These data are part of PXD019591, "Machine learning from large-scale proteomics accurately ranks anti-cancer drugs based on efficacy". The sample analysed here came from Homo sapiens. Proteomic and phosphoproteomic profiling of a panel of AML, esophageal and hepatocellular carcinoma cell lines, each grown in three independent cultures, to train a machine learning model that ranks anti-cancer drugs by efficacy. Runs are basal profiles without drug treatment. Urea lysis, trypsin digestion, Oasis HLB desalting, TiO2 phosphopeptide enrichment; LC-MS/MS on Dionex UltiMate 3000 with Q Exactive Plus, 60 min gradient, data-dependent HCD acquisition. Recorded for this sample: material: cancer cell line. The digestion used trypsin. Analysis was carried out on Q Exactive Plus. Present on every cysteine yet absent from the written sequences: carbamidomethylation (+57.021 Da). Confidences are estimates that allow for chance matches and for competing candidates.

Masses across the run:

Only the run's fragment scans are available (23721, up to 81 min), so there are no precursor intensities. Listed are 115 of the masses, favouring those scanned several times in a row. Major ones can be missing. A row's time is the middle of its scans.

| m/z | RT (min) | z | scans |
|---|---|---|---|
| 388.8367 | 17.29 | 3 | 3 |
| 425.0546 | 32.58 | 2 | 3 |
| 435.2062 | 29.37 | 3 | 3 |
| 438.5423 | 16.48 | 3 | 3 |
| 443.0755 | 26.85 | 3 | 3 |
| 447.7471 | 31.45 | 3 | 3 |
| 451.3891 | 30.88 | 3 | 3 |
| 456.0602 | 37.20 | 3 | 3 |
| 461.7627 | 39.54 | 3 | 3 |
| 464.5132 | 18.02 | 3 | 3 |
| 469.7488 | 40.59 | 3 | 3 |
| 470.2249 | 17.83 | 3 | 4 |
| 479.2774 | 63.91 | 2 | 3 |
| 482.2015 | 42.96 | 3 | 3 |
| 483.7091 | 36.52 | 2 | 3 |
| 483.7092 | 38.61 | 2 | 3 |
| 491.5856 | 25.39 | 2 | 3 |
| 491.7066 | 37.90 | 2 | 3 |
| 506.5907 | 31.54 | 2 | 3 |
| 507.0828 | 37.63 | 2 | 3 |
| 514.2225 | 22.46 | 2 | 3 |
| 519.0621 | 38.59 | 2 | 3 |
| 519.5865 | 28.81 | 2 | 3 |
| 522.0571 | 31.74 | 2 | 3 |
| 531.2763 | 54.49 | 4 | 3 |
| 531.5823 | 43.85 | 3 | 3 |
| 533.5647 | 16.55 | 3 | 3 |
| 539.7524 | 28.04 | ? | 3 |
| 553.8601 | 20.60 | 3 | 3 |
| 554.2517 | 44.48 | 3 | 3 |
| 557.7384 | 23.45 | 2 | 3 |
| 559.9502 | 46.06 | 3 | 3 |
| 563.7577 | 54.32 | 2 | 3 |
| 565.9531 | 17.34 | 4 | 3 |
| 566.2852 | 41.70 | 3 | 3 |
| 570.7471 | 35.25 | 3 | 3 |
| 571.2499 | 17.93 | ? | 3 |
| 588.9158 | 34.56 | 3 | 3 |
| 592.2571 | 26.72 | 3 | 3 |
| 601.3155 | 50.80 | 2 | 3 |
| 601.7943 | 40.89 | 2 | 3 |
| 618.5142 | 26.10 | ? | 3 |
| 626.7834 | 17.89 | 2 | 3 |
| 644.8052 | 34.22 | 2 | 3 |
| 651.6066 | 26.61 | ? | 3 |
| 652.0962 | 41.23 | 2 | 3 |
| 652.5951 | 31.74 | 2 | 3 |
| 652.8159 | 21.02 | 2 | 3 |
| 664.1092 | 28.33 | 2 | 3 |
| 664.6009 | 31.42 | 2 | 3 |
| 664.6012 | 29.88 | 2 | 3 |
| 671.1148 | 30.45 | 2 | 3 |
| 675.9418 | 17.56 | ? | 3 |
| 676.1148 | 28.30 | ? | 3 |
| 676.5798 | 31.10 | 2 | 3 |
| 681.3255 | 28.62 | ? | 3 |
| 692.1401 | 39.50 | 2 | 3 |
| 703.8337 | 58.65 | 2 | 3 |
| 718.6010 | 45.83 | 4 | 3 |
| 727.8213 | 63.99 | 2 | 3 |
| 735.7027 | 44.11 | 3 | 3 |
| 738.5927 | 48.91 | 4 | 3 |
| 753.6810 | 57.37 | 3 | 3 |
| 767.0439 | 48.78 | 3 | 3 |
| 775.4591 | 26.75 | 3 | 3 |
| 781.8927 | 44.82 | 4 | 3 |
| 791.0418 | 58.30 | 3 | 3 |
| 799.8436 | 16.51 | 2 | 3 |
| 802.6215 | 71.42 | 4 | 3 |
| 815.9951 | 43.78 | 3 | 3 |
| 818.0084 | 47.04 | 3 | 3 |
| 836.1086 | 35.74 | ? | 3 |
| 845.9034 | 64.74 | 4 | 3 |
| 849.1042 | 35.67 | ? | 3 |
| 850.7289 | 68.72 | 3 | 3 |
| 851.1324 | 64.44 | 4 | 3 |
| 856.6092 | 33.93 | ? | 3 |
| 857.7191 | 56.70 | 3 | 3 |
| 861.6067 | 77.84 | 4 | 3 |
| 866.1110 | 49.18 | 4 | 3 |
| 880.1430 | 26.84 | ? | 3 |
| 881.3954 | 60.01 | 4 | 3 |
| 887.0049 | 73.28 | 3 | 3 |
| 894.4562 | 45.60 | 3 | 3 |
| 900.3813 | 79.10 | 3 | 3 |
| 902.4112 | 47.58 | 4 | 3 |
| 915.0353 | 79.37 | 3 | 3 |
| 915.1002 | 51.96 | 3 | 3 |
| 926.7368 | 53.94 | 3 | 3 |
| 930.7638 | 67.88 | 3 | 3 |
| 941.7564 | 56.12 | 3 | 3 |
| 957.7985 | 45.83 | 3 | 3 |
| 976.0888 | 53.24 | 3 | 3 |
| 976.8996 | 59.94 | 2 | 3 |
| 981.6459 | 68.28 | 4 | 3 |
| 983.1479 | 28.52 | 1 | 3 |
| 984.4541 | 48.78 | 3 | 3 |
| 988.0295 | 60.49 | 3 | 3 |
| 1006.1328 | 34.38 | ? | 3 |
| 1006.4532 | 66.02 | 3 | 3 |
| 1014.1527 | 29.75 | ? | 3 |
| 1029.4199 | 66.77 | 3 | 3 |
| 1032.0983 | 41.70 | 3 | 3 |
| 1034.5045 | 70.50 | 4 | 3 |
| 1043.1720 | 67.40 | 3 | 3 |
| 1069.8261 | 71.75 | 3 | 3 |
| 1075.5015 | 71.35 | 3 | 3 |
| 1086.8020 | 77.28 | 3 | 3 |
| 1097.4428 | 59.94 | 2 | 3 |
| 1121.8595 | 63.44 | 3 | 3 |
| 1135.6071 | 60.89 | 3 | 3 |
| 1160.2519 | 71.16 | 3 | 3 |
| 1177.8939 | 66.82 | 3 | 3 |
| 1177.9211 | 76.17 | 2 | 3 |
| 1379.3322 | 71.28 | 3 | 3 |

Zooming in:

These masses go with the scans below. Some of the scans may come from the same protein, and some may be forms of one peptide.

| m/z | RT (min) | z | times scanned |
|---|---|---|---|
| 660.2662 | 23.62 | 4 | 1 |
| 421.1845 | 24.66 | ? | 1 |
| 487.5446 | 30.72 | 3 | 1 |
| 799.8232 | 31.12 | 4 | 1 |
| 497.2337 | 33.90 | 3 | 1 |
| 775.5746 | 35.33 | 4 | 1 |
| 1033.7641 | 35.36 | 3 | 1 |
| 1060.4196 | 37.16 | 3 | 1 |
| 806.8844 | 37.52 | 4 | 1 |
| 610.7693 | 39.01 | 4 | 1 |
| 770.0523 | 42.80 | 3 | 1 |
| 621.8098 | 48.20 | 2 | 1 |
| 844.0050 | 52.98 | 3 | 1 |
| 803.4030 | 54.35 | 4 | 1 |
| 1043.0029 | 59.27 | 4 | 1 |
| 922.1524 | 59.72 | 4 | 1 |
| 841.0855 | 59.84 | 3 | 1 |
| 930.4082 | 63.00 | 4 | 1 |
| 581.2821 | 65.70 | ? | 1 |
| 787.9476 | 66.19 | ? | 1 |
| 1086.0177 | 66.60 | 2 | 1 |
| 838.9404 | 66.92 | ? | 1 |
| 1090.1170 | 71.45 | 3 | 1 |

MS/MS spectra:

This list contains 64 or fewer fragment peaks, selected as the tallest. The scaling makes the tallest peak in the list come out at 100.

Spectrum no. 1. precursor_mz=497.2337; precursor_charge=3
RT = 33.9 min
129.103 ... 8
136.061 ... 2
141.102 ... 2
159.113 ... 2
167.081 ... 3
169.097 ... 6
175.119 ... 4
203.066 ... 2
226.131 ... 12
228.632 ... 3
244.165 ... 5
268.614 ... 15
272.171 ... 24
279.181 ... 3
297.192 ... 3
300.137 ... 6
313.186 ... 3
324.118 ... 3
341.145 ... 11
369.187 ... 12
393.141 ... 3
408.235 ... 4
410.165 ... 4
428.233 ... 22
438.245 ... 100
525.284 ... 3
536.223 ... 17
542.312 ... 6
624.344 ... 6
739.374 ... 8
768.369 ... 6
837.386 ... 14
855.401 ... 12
Possible peptides: {"KPAMPQDSVPS(+79.97)PR": "secure"}
Matched peaks: int. PA-28 = 141.102; int. PA = 169.097; y1 = 175.119; int. DS = 203.066; y4^2+ = 268.614; y2 = 272.171; b3-18 = 279.181; b3 = 297.192; int. PAM = 300.137; int. PQD = 341.145; b4 = 428.233; y4-98 = 438.245; b5 = 525.284; y4 = 536.223; y6-98 = 624.344; y7-98 = 739.374; b7 = 768.369; b8-18 = 837.386; b8 = 855.401

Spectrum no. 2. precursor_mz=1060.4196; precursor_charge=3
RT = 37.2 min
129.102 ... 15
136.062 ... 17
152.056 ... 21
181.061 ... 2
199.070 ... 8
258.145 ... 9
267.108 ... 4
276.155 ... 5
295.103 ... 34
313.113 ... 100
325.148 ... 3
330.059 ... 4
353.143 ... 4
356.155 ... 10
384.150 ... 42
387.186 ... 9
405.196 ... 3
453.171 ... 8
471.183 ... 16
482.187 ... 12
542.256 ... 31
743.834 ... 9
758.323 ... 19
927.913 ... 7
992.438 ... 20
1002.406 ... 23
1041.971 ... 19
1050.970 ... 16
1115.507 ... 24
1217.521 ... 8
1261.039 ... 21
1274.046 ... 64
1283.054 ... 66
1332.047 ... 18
Possible peptides: {"(-17.03)-QSNASS(+79.97)DVEVEEKETS(+79.97)VSKEDTDHEEK": "uncertain", "(-17.03)-QSNASS(+79.97)DVEVEEKET(+79.97)SVSKEDTDHEEK": "outside chance", "(-17.03)-QSNAS(+79.97)SDVEVEEKETS(+79.97)VSKEDTDHEEK": "outside chance", "(-17.03)-QSNAS(+79.97)SDVEVEEKET(+79.97)SVSKEDTDHEEK": "outside chance"}
The doubt is over which residue is modified.
Matched peaks (top candidate): y1-18 = 129.102; b2-18 = 181.061; b2 = 199.070; y2-18 = 258.145; int. HE = 267.108; y2 = 276.155; b3-18 = 295.103; b3 = 313.113; a4 = 356.155; b4 = 384.150; y3-18 = 387.186; y3 = 405.196; b5-18 = 453.171; b5 = 471.183; y4 = 542.256; y13-98^2+ = 743.834; y6 = 758.323; y8 = 1002.406; y18-98^2+ = 1050.970; y19-98^2+ = 1115.507; y10 = 1217.521

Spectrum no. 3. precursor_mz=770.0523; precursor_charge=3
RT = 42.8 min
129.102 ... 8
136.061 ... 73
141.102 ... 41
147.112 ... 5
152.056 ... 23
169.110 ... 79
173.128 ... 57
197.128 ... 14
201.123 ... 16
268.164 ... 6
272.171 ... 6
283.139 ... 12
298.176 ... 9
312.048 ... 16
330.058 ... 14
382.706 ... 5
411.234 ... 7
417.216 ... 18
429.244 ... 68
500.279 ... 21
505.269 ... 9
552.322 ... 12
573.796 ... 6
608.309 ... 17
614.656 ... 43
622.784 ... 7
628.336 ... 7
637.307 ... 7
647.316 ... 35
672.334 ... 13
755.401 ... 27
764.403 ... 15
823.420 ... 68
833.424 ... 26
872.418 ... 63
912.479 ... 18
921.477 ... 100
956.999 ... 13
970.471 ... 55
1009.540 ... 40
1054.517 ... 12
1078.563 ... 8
Possible peptides: {"SLPAPVAQRPDS(+79.97)PGGGLQAPGQK": "secure"}
Matched peaks: y1-18 = 129.102; y1 = 147.112; a2 = 173.128; int. PV = 197.128; b2 = 201.123; int. APV = 268.164; int. PGQ = 283.139; b3 = 298.176; y4-18 = 411.234; y4 = 429.244; y5 = 500.279; y11^2+ = 505.269; int. PVAQR = 552.322; y6 = 628.336; y17-98^2+ = 823.420; y17^2+ = 872.418; y10 = 912.479; y19-98^2+ = 921.477; y20-98^2+ = 956.999; y19^2+ = 970.471; y11 = 1009.540; y21^2+ = 1054.517; y12-98 = 1078.563

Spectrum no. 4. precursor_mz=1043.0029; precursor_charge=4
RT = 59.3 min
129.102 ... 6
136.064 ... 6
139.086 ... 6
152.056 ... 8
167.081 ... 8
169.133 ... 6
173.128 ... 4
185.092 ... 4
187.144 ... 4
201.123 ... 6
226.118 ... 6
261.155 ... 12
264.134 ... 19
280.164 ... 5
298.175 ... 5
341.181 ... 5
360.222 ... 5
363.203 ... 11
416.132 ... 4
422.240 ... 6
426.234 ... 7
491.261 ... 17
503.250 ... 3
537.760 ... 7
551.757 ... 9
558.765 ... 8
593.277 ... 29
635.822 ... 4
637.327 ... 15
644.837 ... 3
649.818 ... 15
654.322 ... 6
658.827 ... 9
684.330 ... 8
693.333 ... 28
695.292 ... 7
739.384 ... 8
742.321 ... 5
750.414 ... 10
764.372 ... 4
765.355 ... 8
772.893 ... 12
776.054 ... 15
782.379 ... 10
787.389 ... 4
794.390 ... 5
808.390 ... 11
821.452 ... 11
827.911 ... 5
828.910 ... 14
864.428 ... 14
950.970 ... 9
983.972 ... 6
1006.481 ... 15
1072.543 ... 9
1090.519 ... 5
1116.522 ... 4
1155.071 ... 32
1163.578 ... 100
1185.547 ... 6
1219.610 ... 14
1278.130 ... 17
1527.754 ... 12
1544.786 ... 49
Possible peptides: {"S(+79.97)PPVQPHT(+79.97)PVTISLGTAPSLQNNQPVEFNHAINYVNK": "probable"}
Matched peaks: y1-18 = 129.102; b2-98 = 167.081; int. VT-28 = 173.128; int. PS = 185.092; int. VT = 201.123; int. QP = 226.118; y2 = 261.155; b3-98 = 264.134; int. PVT-18 = 280.164; int. PVT = 298.175; y3 = 360.222; b4-98 = 363.203; int. PHT(+79.97) = 416.132; int. PPVQ = 422.240; int. PSLQ = 426.234; b5-98 = 491.261; b10-98^2+ = 551.757; y5 = 637.327; int. PSLQNN = 654.322; b12-98^2+ = 658.827; b13-18^2+ = 742.321; y6 = 750.414; y13-17^2+ = 764.372; y13^2+ = 772.893; y20^3+ = 776.054; b15-98^2+ = 787.389; y7 = 821.452; y14-18^2+ = 827.911; y16^2+ = 950.970; y17-17^2+ = 1006.481; y9 = 1072.543; y20-17^2+ = 1155.071; y20^2+ = 1163.578; y10 = 1219.610; y23^2+ = 1278.130; y13-17 = 1527.754; y13 = 1544.786

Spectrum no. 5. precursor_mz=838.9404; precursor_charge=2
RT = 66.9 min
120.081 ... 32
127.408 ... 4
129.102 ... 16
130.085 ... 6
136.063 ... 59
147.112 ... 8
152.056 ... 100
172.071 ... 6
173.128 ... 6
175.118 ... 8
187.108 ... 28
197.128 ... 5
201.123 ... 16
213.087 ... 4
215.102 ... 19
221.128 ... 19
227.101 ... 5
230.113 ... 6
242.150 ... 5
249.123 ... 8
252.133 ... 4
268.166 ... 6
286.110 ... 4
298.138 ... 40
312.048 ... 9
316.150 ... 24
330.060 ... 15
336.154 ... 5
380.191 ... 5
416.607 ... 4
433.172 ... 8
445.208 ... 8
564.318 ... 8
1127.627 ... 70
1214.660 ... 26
Possible peptides: {"DVTFSPATIENELIK": "probable"}
Matched peaks: F immonium = 120.081; y1-18 = 129.102; y1-17 = 130.085; y1 = 147.112; int. VT-28 = 173.128; a2 = 187.108; int. VT = 201.123; b2 = 215.102; int. TF-28 = 221.128; int. TF = 249.123; b3-18 = 298.138; b3 = 316.150; int. TFS = 336.154; b4-18 = 445.208; y10^2+ = 564.318; y10 = 1127.627; y11 = 1214.660

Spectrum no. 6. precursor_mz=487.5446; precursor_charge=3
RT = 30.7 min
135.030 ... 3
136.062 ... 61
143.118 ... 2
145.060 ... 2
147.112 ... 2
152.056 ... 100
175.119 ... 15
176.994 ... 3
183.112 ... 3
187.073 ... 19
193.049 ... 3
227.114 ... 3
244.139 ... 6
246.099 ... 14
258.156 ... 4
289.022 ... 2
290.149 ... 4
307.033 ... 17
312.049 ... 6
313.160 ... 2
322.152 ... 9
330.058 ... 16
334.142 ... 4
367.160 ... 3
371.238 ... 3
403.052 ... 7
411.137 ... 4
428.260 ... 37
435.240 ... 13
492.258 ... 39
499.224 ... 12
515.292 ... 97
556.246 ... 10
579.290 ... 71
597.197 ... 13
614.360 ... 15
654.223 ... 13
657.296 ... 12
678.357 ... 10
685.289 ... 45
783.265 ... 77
Possible peptides: {"SRS(+79.97)GEGEVSGLM(+15.99)R": "secure"}
Matched peaks: int. SG = 145.060; y1 = 175.119; b2-17 = 227.114; b2 = 244.139; y2-64 = 258.156; y5^2+ = 290.149; b3-98 = 313.160; y2 = 322.152; y3-64 = 371.238; b3 = 411.137; y4-64 = 428.260; y3 = 435.240; y4 = 492.258; b5-98 = 499.224; y5-64 = 515.292; b6-98 = 556.246; y5 = 579.290; b5 = 597.197; y6-64 = 614.360; b6 = 654.223; y6 = 678.357; b7-98 = 685.289; b7 = 783.265

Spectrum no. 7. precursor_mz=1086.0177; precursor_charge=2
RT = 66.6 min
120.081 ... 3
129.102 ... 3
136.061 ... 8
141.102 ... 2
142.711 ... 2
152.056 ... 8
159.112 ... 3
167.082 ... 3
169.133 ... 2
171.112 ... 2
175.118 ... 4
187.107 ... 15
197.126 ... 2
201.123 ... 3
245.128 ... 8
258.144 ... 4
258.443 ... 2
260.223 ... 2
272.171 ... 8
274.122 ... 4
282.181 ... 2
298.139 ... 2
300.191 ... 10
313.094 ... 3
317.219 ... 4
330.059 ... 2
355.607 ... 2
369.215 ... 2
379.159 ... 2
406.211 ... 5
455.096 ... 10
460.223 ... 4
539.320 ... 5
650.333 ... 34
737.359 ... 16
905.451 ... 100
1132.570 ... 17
Possible peptides: {"SVLCST(+79.97)PTINIPASPFMQK": "favoured", "SVLCS(+79.97)TPTINIPASPFMQK": "outside chance"}
The doubt is over which residue is modified.
Matched peaks (top candidate): F immonium = 120.081; y1-18 = 129.102; a2 = 159.112; b2 = 187.107; int. PF = 245.128; y2-17 = 258.144; int. LC = 274.122; b3-18 = 282.181; b3 = 300.191; y3 = 406.211; b4 = 460.223; int. PTINI = 539.320; y5 = 650.333; y6 = 737.359; y8 = 905.451; y10 = 1132.570

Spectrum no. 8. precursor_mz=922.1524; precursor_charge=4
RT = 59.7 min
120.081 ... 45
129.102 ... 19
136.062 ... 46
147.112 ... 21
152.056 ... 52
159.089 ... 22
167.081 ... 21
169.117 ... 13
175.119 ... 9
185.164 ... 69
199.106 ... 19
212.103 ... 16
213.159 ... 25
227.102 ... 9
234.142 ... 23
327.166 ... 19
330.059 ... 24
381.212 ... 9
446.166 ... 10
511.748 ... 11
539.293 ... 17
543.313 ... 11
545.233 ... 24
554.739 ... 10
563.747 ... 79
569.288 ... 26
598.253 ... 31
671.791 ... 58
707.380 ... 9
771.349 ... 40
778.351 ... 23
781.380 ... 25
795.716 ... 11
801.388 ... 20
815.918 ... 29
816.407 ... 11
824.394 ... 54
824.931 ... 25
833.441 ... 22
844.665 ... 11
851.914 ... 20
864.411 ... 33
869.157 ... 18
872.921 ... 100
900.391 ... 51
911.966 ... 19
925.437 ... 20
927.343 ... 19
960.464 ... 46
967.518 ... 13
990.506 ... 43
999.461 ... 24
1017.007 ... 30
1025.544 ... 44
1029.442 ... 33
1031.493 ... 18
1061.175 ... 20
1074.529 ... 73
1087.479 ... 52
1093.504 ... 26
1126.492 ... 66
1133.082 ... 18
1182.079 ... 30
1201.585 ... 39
Possible peptides: {"LVDVS(+79.97)PDRGS(+79.97)PPSRVPQALNFS(+79.97)PEESDSTFSK": "favoured"}
Matched peaks: F immonium = 120.081; y1-18 = 129.102; y1 = 147.112; a2 = 185.164; b2 = 213.159; y2 = 234.142; y3 = 381.212; y10-18^2+ = 554.739; y10^2+ = 563.747; y5 = 569.288; y11-98^2+ = 598.253; y12-98^2+ = 671.791; y7 = 771.349; y8 = 900.391; y9 = 1029.442; b20-98^2+ = 1074.529; y10 = 1126.492; y22-98^2+ = 1201.585

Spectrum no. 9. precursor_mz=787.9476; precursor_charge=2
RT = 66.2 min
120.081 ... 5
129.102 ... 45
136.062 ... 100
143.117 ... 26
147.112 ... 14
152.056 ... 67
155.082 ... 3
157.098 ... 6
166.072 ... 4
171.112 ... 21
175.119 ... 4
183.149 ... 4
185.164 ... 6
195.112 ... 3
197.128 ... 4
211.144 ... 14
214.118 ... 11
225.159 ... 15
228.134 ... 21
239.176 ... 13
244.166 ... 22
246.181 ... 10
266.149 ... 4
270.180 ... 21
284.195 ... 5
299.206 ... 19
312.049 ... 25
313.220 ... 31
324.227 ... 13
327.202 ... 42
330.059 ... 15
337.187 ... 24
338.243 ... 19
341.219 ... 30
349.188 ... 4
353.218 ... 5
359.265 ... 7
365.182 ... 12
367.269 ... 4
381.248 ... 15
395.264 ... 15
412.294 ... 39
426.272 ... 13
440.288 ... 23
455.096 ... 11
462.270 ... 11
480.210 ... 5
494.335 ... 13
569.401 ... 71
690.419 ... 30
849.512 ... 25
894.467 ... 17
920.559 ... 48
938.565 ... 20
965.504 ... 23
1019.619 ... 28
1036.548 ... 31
Possible peptides: {"VGIGLVAAASS(+79.97)PLLVK": "favoured", "VGIGLVAAAS(+79.97)SPLLVK": "outside chance"}
The doubt is over which residue is modified.
Matched peaks (top candidate): a2 = 129.102; y1 = 147.112; b2 = 157.098; int. AAA = 214.118; int. GIG = 228.134; y2 = 246.181; b3 = 270.180; int. IGL = 284.195; a4 = 299.206; int. PLL = 324.227; b4 = 327.202; int. GIGL = 341.219; y3 = 359.265; a5 = 412.294; b5 = 440.288; y5 = 569.401; y8 = 894.467; y10-98 = 938.565; y9 = 965.504; y10 = 1036.548

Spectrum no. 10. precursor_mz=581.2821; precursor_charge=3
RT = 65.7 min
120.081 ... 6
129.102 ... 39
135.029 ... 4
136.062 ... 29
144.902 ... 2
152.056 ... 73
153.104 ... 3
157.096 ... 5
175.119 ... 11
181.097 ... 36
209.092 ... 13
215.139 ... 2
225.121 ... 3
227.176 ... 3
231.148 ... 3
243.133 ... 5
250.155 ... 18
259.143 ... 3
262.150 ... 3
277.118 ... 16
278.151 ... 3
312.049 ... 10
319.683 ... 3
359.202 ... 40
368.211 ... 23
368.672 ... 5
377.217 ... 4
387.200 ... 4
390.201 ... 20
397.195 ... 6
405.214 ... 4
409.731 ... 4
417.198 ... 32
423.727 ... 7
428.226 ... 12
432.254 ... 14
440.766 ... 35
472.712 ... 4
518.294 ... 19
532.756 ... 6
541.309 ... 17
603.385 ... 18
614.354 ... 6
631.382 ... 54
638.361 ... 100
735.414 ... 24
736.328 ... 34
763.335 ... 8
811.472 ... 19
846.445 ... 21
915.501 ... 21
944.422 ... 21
Possible peptides: {"KFELLPT(+79.97)PPLS(+79.97)PSR": "secure"}
Matched peaks: F immonium = 120.081; y1 = 175.119; int. EL-28 = 215.139; int. EL-18 = 225.121; int. LL = 227.176; int. EL = 243.133; b2-17 = 259.143; y2 = 262.150; int. FE = 277.118; y6-98^2+ = 319.683; y3 = 359.202; y7-98^2+ = 368.211; y6^2+ = 368.672; a3 = 377.217; b3-18 = 387.200; int. FEL = 390.201; b3 = 405.214; y7^2+ = 417.198; y4-98 = 428.226; b4 = 518.294; y5-98 = 541.309; a5 = 603.385; b5-17 = 614.354; b5 = 631.382; y6-98 = 638.361; y7-98 = 735.414; y6 = 736.328; b7-98 = 811.472

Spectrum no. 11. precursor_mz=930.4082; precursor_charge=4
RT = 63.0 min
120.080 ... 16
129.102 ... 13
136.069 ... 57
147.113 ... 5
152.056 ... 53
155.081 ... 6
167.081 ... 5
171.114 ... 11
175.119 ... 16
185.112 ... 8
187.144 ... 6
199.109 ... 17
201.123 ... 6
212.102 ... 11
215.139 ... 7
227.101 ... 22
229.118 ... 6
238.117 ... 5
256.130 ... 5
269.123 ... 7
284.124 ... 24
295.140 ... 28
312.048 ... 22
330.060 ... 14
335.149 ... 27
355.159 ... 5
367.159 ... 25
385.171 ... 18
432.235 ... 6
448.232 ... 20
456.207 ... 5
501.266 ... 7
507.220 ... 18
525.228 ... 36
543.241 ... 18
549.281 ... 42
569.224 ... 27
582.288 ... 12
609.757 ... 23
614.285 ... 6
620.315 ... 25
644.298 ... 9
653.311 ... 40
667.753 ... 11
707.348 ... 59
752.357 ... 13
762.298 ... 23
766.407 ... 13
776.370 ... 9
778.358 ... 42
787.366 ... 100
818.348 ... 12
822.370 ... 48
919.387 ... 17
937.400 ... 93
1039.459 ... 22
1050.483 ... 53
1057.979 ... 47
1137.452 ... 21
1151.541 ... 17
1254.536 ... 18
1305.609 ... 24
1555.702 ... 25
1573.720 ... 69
Possible peptides: {"LAS(+79.97)PSGSTS(+79.97)SGLEVVAPEGTSAPGGGPGTLDDSATICR": "outside chance", "LAS(+79.97)PSGSTSS(+79.97)GLEVVAPEGTSAPGGGPGTLDDSATICR": "outside chance", "LAS(+79.97)PSGST(+79.97)SSGLEVVAPEGTSAPGGGPGTLDDSATICR": "outside chance", "LASPS(+79.97)GSTS(+79.97)SGLEVVAPEGTSAPGGGPGTLDDSATICR": "outside chance"}
The doubt is over which residue is modified.
Matched peaks (top candidate): int. PG = 155.081; int. GL = 171.114; y1 = 175.119; int. TL-28 = 187.144; int. PE-28 = 199.109; int. EV-28 = 201.123; int. PGG = 212.102; int. TL = 215.139; int. PE = 227.101; int. EV = 229.118; int. SAP-18 = 238.117; int. SAP = 256.130; int. PGGG = 269.123; int. PEG = 284.124; y2 = 335.149; int. APEG = 355.159; int. PEGT = 385.171; y3 = 448.232; int. PEGTSA = 543.241; y4 = 549.281; b7-98 = 582.288; y5 = 620.315; y12-18^2+ = 644.298; y12^2+ = 653.311; y6 = 707.348; y16-18^2+ = 778.358; y16^2+ = 787.366; y7 = 822.370; y8-18 = 919.387; y8 = 937.400; y9 = 1050.483; y10 = 1151.541; y12 = 1305.609; y16-18 = 1555.702; y16 = 1573.720

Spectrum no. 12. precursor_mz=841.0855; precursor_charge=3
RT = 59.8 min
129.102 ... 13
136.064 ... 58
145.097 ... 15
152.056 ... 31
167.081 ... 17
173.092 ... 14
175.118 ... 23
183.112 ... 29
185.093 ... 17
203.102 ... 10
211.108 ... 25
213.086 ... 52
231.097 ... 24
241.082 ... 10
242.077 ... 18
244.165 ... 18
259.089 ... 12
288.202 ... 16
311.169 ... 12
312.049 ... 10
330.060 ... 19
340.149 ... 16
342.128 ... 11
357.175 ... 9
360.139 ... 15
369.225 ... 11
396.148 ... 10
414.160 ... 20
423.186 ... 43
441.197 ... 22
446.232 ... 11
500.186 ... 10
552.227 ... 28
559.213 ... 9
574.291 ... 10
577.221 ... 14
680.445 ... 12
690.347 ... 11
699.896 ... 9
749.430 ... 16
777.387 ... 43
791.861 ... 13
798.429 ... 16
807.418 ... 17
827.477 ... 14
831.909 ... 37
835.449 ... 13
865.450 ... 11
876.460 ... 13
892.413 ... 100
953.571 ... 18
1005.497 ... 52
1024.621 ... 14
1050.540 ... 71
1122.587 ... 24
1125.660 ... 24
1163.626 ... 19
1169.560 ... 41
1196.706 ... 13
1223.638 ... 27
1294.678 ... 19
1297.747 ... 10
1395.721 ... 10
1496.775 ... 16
Possible peptides: {"(-17.03)-QVETEEAGVVTTATASVNLKVS(+79.97)PK": "secure"}
Matched peaks: y1-18 = 129.102; a2 = 183.112; b2 = 211.108; y2 = 244.165; b3 = 340.149; int. ETE-18 = 342.128; int. EAGV = 357.175; int. ETE = 360.139; b4-18 = 423.186; b4 = 441.197; b5-18 = 552.227; y14-98^2+ = 699.896; y15-98^2+ = 749.430; y15^2+ = 798.429; y17-98^2+ = 827.477; y7 = 865.450; y17^2+ = 876.460; y9-98 = 953.571; y10-98 = 1024.621; y10 = 1122.587; y11-98 = 1125.660; y12-98 = 1196.706; y11 = 1223.638; y12 = 1294.678; y13-98 = 1297.747; y13 = 1395.721; y14 = 1496.775

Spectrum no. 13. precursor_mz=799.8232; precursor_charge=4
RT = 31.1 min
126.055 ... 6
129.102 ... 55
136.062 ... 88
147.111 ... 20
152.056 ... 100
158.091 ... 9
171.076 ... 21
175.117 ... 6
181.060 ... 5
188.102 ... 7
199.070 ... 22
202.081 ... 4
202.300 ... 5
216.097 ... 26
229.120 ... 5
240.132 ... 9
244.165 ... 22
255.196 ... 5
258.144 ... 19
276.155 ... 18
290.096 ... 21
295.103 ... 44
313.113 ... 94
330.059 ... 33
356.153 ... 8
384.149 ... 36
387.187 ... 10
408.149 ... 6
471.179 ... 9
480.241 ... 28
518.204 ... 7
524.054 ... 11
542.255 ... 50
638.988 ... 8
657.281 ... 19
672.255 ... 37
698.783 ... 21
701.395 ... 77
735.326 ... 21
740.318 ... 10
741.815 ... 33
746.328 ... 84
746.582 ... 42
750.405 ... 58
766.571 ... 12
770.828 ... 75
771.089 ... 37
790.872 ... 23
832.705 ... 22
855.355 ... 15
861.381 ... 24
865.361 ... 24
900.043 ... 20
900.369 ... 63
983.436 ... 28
Possible peptides: {"QSNASS(+79.97)DVEVEEKETSVSKEDT(+79.97)DHEEK": "outside chance", "QSNASS(+79.97)DVEVEEKETSVS(+79.97)KEDTDHEEK": "outside chance", "QSNAS(+79.97)SDVEVEEKETSVSKEDT(+79.97)DHEEK": "outside chance", "QSNAS(+79.97)SDVEVEEKETSVS(+79.97)KEDTDHEEK": "outside chance"}
The doubt is over which residue is modified.
Matched peaks (top candidate): y1-18 = 129.102; y1 = 147.111; a2 = 188.102; b2-17 = 199.070; b2 = 216.097; y2-18 = 258.144; y2 = 276.155; b3-17 = 313.113; b4-17 = 384.149; y3-18 = 387.187; b5-17 = 471.179; y4 = 542.255; y5 = 657.281; b7-98 = 672.255; y11^2+ = 698.783; y6-98 = 740.318; b9-98 = 900.369

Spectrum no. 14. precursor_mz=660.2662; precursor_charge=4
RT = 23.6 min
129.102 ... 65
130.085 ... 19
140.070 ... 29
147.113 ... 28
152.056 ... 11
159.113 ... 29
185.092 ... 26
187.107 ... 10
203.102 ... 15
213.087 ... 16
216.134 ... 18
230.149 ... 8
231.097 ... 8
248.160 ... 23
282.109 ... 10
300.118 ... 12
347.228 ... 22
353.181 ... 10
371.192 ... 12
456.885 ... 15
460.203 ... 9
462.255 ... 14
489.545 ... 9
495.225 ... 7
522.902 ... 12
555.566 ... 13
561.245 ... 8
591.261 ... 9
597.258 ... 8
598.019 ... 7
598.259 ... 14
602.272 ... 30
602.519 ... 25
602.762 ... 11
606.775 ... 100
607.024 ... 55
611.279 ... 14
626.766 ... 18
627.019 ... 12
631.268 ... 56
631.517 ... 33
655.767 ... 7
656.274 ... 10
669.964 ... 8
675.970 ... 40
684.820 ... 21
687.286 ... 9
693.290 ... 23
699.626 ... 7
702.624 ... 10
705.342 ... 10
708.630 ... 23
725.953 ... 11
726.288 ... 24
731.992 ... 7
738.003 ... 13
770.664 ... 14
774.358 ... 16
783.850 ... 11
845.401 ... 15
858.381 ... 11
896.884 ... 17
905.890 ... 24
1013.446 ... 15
Possible peptides: {"ETSVS(+79.97)KEDTDHEEKAS(+79.97)NEDVTK": "uncertain", "ETS(+79.97)VSKEDTDHEEKAS(+79.97)NEDVTK": "outside chance", "ETSVSKEDT(+79.97)DHEEKAS(+79.97)NEDVTK": "outside chance"}
The doubt is over which residue is modified.
Matched peaks (top candidate): y1-18 = 129.102; y1-17 = 130.085; y1 = 147.113; a2 = 203.102; b2-18 = 213.087; y2-18 = 230.149; b2 = 231.097; y2 = 248.160; b3-18 = 300.118; y3 = 347.228; y4 = 462.255; y12^3+ = 489.545; prec-18^4+ = 655.767; y11-18^2+ = 656.274; y12-98^2+ = 684.820; y6 = 705.342; y7-98 = 774.358; y8-98 = 845.401; b8-98 = 858.381

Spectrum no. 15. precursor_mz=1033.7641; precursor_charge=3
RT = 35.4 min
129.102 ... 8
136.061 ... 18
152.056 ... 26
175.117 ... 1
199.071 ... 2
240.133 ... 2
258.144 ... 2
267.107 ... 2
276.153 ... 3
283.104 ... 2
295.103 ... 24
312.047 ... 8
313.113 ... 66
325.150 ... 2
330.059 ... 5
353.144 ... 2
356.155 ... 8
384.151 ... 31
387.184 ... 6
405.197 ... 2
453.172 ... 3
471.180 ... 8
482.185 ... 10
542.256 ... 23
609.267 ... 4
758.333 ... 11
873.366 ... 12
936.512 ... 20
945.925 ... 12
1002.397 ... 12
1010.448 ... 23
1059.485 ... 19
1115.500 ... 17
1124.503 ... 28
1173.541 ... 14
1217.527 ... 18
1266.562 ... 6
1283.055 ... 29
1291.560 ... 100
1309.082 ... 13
Possible peptides: {"(-17.03)-QSNASS(+79.97)DVEVEEKETSVSKEDTDHEEK": "probable", "(-17.03)-QSNAS(+79.97)SDVEVEEKETSVSKEDTDHEEK": "outside chance"}
The doubt is over which residue is modified.
Matched peaks (top candidate): y1-18 = 129.102; b2 = 199.071; y2-18 = 258.144; int. HE = 267.107; y2 = 276.153; b3-18 = 295.103; b3 = 313.113; a4 = 356.155; b4 = 384.151; y3-18 = 387.184; y3 = 405.197; b5-18 = 453.172; b5 = 471.180; y4 = 542.256; y10^2+ = 609.267; y6 = 758.333; y7 = 873.366; y16^2+ = 945.925; y8 = 1002.397; y17^2+ = 1010.448; y19-18^2+ = 1115.500; y19^2+ = 1124.503; y10 = 1217.527

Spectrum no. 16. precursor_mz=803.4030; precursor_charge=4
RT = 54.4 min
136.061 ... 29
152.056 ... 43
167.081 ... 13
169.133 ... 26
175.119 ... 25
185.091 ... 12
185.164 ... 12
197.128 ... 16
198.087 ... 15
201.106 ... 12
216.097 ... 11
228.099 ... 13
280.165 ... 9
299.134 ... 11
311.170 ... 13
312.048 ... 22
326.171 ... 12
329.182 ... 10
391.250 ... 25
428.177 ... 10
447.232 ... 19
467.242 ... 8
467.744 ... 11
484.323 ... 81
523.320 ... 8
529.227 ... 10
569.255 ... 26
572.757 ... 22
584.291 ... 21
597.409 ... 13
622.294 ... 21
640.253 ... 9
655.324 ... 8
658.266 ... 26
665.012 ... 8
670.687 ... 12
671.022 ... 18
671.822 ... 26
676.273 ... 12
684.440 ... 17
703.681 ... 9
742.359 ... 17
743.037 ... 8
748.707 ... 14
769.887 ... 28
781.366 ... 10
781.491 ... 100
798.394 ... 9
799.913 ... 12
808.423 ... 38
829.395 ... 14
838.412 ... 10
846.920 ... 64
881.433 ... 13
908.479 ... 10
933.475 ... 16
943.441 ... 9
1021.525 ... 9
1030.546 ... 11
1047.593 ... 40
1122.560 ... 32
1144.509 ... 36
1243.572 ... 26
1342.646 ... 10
Possible peptides: {"LVNTLNTIPSLGQS(+79.97)PGPVVVSNNSSAHGSQR": "probable"}
Matched peaks: y1 = 175.119; a2 = 185.164; int. NTL-18 = 311.170; int. NTL = 329.182; y4 = 447.232; b5-18 = 523.320; y11^2+ = 572.757; y5 = 584.291; y12^2+ = 622.294; y6 = 655.324; y13^2+ = 671.822; y7 = 742.359; y15^2+ = 769.887; y23^3+ = 781.366; y16^2+ = 798.394; y8 = 829.395; y17-17^2+ = 838.412; y17^2+ = 846.920; y18-98^2+ = 881.433; y9 = 943.441; y23-98^2+ = 1122.560; y11 = 1144.509; y12 = 1243.572; y13 = 1342.646

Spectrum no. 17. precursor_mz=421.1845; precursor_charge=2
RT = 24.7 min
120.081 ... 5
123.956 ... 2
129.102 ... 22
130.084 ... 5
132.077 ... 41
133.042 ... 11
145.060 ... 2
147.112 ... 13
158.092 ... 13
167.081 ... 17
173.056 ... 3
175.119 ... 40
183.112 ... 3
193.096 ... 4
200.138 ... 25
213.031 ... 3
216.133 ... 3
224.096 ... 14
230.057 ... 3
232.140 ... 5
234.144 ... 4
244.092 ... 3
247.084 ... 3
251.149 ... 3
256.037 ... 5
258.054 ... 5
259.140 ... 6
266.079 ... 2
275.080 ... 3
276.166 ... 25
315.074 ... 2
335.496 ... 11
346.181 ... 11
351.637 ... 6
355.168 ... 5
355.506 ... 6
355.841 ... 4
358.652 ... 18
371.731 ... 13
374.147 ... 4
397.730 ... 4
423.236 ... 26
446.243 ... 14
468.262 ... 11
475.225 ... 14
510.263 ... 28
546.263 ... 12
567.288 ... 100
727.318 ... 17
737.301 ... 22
Possible peptides: {"NCGSFTR": "secure"}
Matched peaks: F immonium = 120.081; C(cam) immonium = 133.042; int. GS = 145.060; y1-17 = 158.092; y1 = 175.119; a2 = 247.084; b2-17 = 258.054; y2-17 = 259.140; b2 = 275.080; y2 = 276.166; b3-17 = 315.074; y3 = 423.236; y4 = 510.263; y5 = 567.288; y6 = 727.318

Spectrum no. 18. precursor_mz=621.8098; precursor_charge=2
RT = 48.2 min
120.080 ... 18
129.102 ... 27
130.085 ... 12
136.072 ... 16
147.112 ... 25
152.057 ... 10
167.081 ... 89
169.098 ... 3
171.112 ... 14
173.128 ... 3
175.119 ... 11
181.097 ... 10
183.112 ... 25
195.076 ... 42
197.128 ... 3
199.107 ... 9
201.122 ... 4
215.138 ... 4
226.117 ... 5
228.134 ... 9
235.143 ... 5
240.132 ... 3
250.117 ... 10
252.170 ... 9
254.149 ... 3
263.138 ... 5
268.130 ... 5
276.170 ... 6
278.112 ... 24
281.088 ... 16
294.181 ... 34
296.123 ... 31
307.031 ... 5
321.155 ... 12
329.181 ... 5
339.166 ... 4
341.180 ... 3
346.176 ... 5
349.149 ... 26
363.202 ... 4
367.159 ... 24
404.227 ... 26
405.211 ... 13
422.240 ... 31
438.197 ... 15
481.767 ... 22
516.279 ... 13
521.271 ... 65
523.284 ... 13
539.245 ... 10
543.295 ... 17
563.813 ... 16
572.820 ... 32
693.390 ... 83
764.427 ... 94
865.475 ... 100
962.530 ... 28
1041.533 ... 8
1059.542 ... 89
Possible peptides: {"LS(+79.97)PTAATVQFK": "secure"}
Matched peaks: F immonium = 120.080; y1-18 = 129.102; y1-17 = 130.085; y1 = 147.112; int. PT-28 = 171.112; int. TV-28 = 173.128; int. PT-18 = 181.097; b2-98 = 183.112; int. PT = 199.107; int. TV = 201.122; int. VQ = 228.134; y2-18 = 276.170; b2 = 281.088; y2 = 294.181; int. TVQ = 329.181; int. PTAA = 341.180; y3-18 = 404.227; y3-17 = 405.211; y3 = 422.240; y9^2+ = 481.767; y10-98^2+ = 516.279; b6-98 = 523.284; prec-98^2+ = 572.820; y6 = 693.390; y7 = 764.427; y8 = 865.475; y9 = 962.530

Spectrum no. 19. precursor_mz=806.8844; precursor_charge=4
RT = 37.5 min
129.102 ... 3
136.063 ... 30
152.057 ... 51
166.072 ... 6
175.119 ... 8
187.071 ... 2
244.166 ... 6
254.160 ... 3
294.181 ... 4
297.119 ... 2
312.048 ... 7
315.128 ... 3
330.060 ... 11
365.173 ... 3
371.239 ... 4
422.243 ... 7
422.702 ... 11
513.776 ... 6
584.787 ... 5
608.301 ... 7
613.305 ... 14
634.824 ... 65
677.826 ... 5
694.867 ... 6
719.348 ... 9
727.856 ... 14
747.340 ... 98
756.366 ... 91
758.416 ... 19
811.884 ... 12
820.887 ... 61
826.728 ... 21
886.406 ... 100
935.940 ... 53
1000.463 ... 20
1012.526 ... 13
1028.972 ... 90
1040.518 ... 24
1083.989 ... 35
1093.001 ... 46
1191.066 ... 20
Possible peptides: {"RPQYSN(+0.98)PPVQGEVMEGADNQGAGEQGRPVR": "favoured", "RPQ(+0.98)YSNPPVQGEVMEGADNQGAGEQGRPVR": "outside chance"}
The doubt is over which residue is modified.
Matched peaks (top candidate): y1 = 175.119; int. GE = 187.071; b2 = 254.160; int. PPV = 294.181; int. QGE-18 = 297.119; int. QGE = 315.128; y3 = 371.239; b7^2+ = 422.702; y10^2+ = 513.776; b10^2+ = 584.787; int. PPVQGE = 608.301; b11^2+ = 613.305; y12^2+ = 634.824; b12^2+ = 677.826; y14-17^2+ = 719.348; y14^2+ = 727.856; b6 = 747.340; y15^2+ = 756.366; y16-18^2+ = 811.884; y16^2+ = 820.887; y24^3+ = 826.728; y17^2+ = 886.406; y18^2+ = 935.940; y19^2+ = 1000.463; y20^2+ = 1028.972; b9 = 1040.518; y21-18^2+ = 1083.989; y21^2+ = 1093.001; y23^2+ = 1191.066

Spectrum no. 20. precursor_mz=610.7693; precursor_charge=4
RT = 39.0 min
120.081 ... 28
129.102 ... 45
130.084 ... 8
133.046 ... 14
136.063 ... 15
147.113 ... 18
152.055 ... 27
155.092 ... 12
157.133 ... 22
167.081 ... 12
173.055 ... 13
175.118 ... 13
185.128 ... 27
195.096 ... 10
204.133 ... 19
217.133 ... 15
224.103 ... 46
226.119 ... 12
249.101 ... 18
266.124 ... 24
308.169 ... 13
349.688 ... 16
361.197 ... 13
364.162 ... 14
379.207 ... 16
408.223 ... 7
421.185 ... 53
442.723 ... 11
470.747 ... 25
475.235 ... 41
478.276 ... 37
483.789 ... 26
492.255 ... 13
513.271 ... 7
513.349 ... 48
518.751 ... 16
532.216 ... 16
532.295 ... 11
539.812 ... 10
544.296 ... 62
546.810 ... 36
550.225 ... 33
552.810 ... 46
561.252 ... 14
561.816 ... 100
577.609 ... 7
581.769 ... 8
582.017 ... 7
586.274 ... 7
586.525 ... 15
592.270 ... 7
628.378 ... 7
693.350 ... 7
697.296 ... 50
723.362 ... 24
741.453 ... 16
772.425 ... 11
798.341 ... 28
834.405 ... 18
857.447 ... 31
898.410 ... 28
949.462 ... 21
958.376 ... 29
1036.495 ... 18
Possible peptides: {"HQLVHT(+79.97)GEKPFQCTFEGCGK": "secure"}
Matched peaks: F immonium = 120.081; y1-18 = 129.102; y1-17 = 130.084; y1 = 147.113; y2 = 204.133; b2-17 = 249.101; b2 = 266.124; b5^2+ = 308.169; b6-98^2+ = 349.688; b3-18 = 361.197; y3 = 364.162; b3 = 379.207; y4 = 421.185; b8-98^2+ = 442.723; b4 = 478.276; y5-18 = 532.216; y5 = 550.225; prec-98^4+ = 586.274; prec-98^4+ 13C = 586.525; y6 = 697.296; y7 = 798.341; y8 = 958.376

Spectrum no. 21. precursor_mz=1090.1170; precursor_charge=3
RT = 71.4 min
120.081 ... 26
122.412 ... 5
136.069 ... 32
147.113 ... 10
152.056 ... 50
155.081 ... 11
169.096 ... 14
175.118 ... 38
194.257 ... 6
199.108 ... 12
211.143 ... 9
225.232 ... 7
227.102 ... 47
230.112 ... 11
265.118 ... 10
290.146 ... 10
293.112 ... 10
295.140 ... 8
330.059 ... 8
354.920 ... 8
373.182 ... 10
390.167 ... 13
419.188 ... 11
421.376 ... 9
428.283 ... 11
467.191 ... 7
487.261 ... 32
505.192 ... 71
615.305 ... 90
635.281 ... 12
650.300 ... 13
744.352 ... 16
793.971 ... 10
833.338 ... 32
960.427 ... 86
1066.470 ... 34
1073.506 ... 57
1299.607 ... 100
Possible peptides: {"YEEPEYDIPAFGFDS(+79.97)EPELSEEPVEDR": "favoured", "YEEPEY(+79.97)DIPAFGFDSEPELSEEPVEDR": "outside chance"}
The doubt is over which residue is modified.
Matched peaks (top candidate): F immonium = 120.081; int. PA = 169.096; y1 = 175.118; int. EP-28 = 199.108; int. IP = 211.143; int. EP = 227.102; a2 = 265.118; y2 = 290.146; b2 = 293.112; int. PEY = 390.167; y3 = 419.188; int. FGFD = 467.191; int. PEYD = 505.192; y5 = 615.305; int. PAFGFD = 635.281; y11^2+ = 650.300; y6 = 744.352; y8 = 960.427; y19-98^2+ = 1066.470; y9 = 1073.506; y11 = 1299.607

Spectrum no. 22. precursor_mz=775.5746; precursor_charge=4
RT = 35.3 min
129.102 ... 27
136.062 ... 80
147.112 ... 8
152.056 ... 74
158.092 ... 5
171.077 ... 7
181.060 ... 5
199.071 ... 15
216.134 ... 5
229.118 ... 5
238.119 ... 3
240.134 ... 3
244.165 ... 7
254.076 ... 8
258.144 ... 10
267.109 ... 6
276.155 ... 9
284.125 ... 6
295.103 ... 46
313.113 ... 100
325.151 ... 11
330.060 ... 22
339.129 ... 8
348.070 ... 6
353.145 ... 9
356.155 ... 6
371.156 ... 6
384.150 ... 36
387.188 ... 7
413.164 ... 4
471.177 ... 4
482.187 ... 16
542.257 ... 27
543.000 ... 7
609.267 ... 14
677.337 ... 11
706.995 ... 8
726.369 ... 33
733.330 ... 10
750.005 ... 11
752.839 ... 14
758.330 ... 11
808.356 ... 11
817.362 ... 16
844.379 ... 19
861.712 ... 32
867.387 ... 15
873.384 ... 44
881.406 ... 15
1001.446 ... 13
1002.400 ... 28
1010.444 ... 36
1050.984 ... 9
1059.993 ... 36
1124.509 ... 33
Same neutral mass as scan 15, in a different charge state and at about the same time. Shared peaks include that scan's b5, y2, y4, y6, y8, y10^2+, y17^2+ and y19^2+.
Possible peptides: {"(-17.03)-QSNASS(+79.97)DVEVEEKETSVSKEDTDHEEK": "probable", "(-17.03)-QSNAS(+79.97)SDVEVEEKETSVSKEDTDHEEK": "outside chance"}
The doubt is over which residue is modified.
Matched peaks (top candidate): y1-18 = 129.102; y1 = 147.112; a2 = 171.077; b2-18 = 181.060; b2 = 199.071; int. SK = 216.134; int. VE = 229.118; y2-18 = 258.144; int. HE = 267.109; y2 = 276.155; b3-18 = 295.103; b3 = 313.113; a4 = 356.155; y6-17^2+ = 371.156; b4 = 384.150; y3-18 = 387.188; b5 = 471.177; y4 = 542.257; y10^2+ = 609.267; y18^3+ = 706.995; y19^3+ = 750.005; y13^2+ = 752.839; y6 = 758.330; y14-18^2+ = 808.356; y14^2+ = 817.362; y15^2+ = 881.406; y17-18^2+ = 1001.446; y8 = 1002.400; y17^2+ = 1010.444; y18-18^2+ = 1050.984; y18^2+ = 1059.993; y19^2+ = 1124.509

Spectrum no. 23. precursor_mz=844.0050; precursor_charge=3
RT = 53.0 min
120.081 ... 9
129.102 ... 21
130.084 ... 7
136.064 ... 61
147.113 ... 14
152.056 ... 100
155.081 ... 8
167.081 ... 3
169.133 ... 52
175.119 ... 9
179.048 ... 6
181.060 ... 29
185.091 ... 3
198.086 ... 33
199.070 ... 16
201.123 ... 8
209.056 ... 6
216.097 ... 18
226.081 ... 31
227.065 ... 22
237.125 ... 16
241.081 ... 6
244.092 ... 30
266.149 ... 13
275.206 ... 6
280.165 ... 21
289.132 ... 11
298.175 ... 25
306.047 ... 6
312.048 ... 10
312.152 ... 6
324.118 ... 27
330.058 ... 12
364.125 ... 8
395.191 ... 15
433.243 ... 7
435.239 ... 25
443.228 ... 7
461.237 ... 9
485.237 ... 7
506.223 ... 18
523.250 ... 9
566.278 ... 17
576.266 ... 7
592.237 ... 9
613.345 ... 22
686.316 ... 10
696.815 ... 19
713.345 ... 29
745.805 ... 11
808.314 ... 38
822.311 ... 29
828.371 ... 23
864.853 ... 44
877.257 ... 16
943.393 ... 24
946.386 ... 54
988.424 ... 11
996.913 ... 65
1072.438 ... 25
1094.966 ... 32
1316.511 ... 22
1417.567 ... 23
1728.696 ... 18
Possible peptides: {"QDPVTYIS(+79.97)ETDEEDDFMCKK": "probable"}
Matched peaks: F immonium = 120.081; y1-18 = 129.102; y1-17 = 130.084; y1 = 147.113; int. VT = 201.123; a2 = 216.097; b2-18 = 226.081; b2-17 = 227.065; b2 = 244.092; y2 = 275.206; int. PVT-18 = 280.165; int. CK = 289.132; int. PVT = 298.175; int. DPV = 312.152; b3-17 = 324.118; y3 = 435.239; int. PVTY = 461.237; b5-18 = 523.250; y4 = 566.278; y9-18^2+ = 592.237; b6-18 = 686.316; y5 = 713.345; y13-98^2+ = 808.314; y6 = 828.371; y14-98^2+ = 864.853; y7 = 943.393; y15-98^2+ = 946.386; y16-98^2+ = 996.913; y8 = 1072.438; y18-98^2+ = 1094.966; y10 = 1316.511; y11 = 1417.567; y14-98 = 1728.696

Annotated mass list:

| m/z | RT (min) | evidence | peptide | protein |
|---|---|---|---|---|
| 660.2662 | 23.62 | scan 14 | ETSVS(+79.97)KEDTDHEEKAS(+79.97)NEDVTK (site uncertain) | PSIP1 |
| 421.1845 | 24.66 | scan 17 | NCGSFTR | ACLY |
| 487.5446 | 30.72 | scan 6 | SRS(+79.97)GEGEVSGLM(+15.99)R | TRIM28 |
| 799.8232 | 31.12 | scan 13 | QSNASS(+79.97)DVEVEEKETSVSKEDT(+79.97)DHEEK (only a guess) | PSIP1, if the peptide is right |
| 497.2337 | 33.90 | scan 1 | KPAMPQDSVPS(+79.97)PR | ACLY |
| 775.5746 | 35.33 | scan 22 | (-17.03)-QSNASS(+79.97)DVEVEEKETSVSKEDTDHEEK (site uncertain) | PSIP1 |
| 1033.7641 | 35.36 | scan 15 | (-17.03)-QSNASS(+79.97)DVEVEEKETSVSKEDTDHEEK (site uncertain) | PSIP1 |
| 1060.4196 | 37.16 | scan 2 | (-17.03)-QSNASS(+79.97)DVEVEEKETS(+79.97)VSKEDTDHEEK (site uncertain) | PSIP1 |
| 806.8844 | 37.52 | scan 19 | RPQYSN(+0.98)PPVQGEVMEGADNQGAGEQGRPVR (site uncertain) | YBX1 |
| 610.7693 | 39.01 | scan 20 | HQLVHT(+79.97)GEKPFQCTFEGCGK | YY1 (or a close relative) |
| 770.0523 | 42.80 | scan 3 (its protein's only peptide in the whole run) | SLPAPVAQRPDS(+79.97)PGGGLQAPGQK | HABP4 (rests on one peptide) |
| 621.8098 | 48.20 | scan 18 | LS(+79.97)PTAATVQFK | BCL6B |
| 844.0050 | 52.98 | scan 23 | QDPVTYIS(+79.97)ETDEEDDFMCKK | RFC1 |
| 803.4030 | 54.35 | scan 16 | LVNTLNTIPSLGQS(+79.97)PGPVVVSNNSSAHGSQR | POGZ |
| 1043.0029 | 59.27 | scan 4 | S(+79.97)PPVQPHT(+79.97)PVTISLGTAPSLQNNQPVEFNHAINYVNK | SIN3A |
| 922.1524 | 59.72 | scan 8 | LVDVS(+79.97)PDRGS(+79.97)PPSRVPQALNFS(+79.97)PEESDSTFSK (uncertain) | GTSE1, if the peptide is right |
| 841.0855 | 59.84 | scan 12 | (-17.03)-QVETEEAGVVTTATASVNLKVS(+79.97)PK | PSIP1 |
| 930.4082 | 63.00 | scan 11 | LAS(+79.97)PSGSTS(+79.97)SGLEVVAPEGTSAPGGGPGTLDDSATICR (only a guess) | TRIM28, if the peptide is right |
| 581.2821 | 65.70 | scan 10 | KFELLPT(+79.97)PPLS(+79.97)PSR | MYC (or a close relative) |
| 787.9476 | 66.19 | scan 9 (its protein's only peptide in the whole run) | VGIGLVAAASS(+79.97)PLLVK (site uncertain) | SKIL (rests on one peptide) |
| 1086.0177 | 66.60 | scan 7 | SVLCST(+79.97)PTINIPASPFMQK (site uncertain) | PBK |
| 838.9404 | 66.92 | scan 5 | DVTFSPATIENELIK | MANF |
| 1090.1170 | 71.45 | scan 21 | YEEPEYDIPAFGFDS(+79.97)EPELSEEPVEDR (site uncertain) | SH3PXD2A |

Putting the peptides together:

- Scans 1 and 17: 2 peptides of ATP-citrate synthase (ACLY, P53396). These scans cover residues 471-483 and 1039-1045 of its 1101 residues.
- Scans 2, 12, 14, 15 and 22: 3 peptides of PC4 and SFRS1-interacting protein (PSIP1, O75475). These scans cover residues 101-135 and 156-179 of its 530 residues. Scan 13 may belong here too.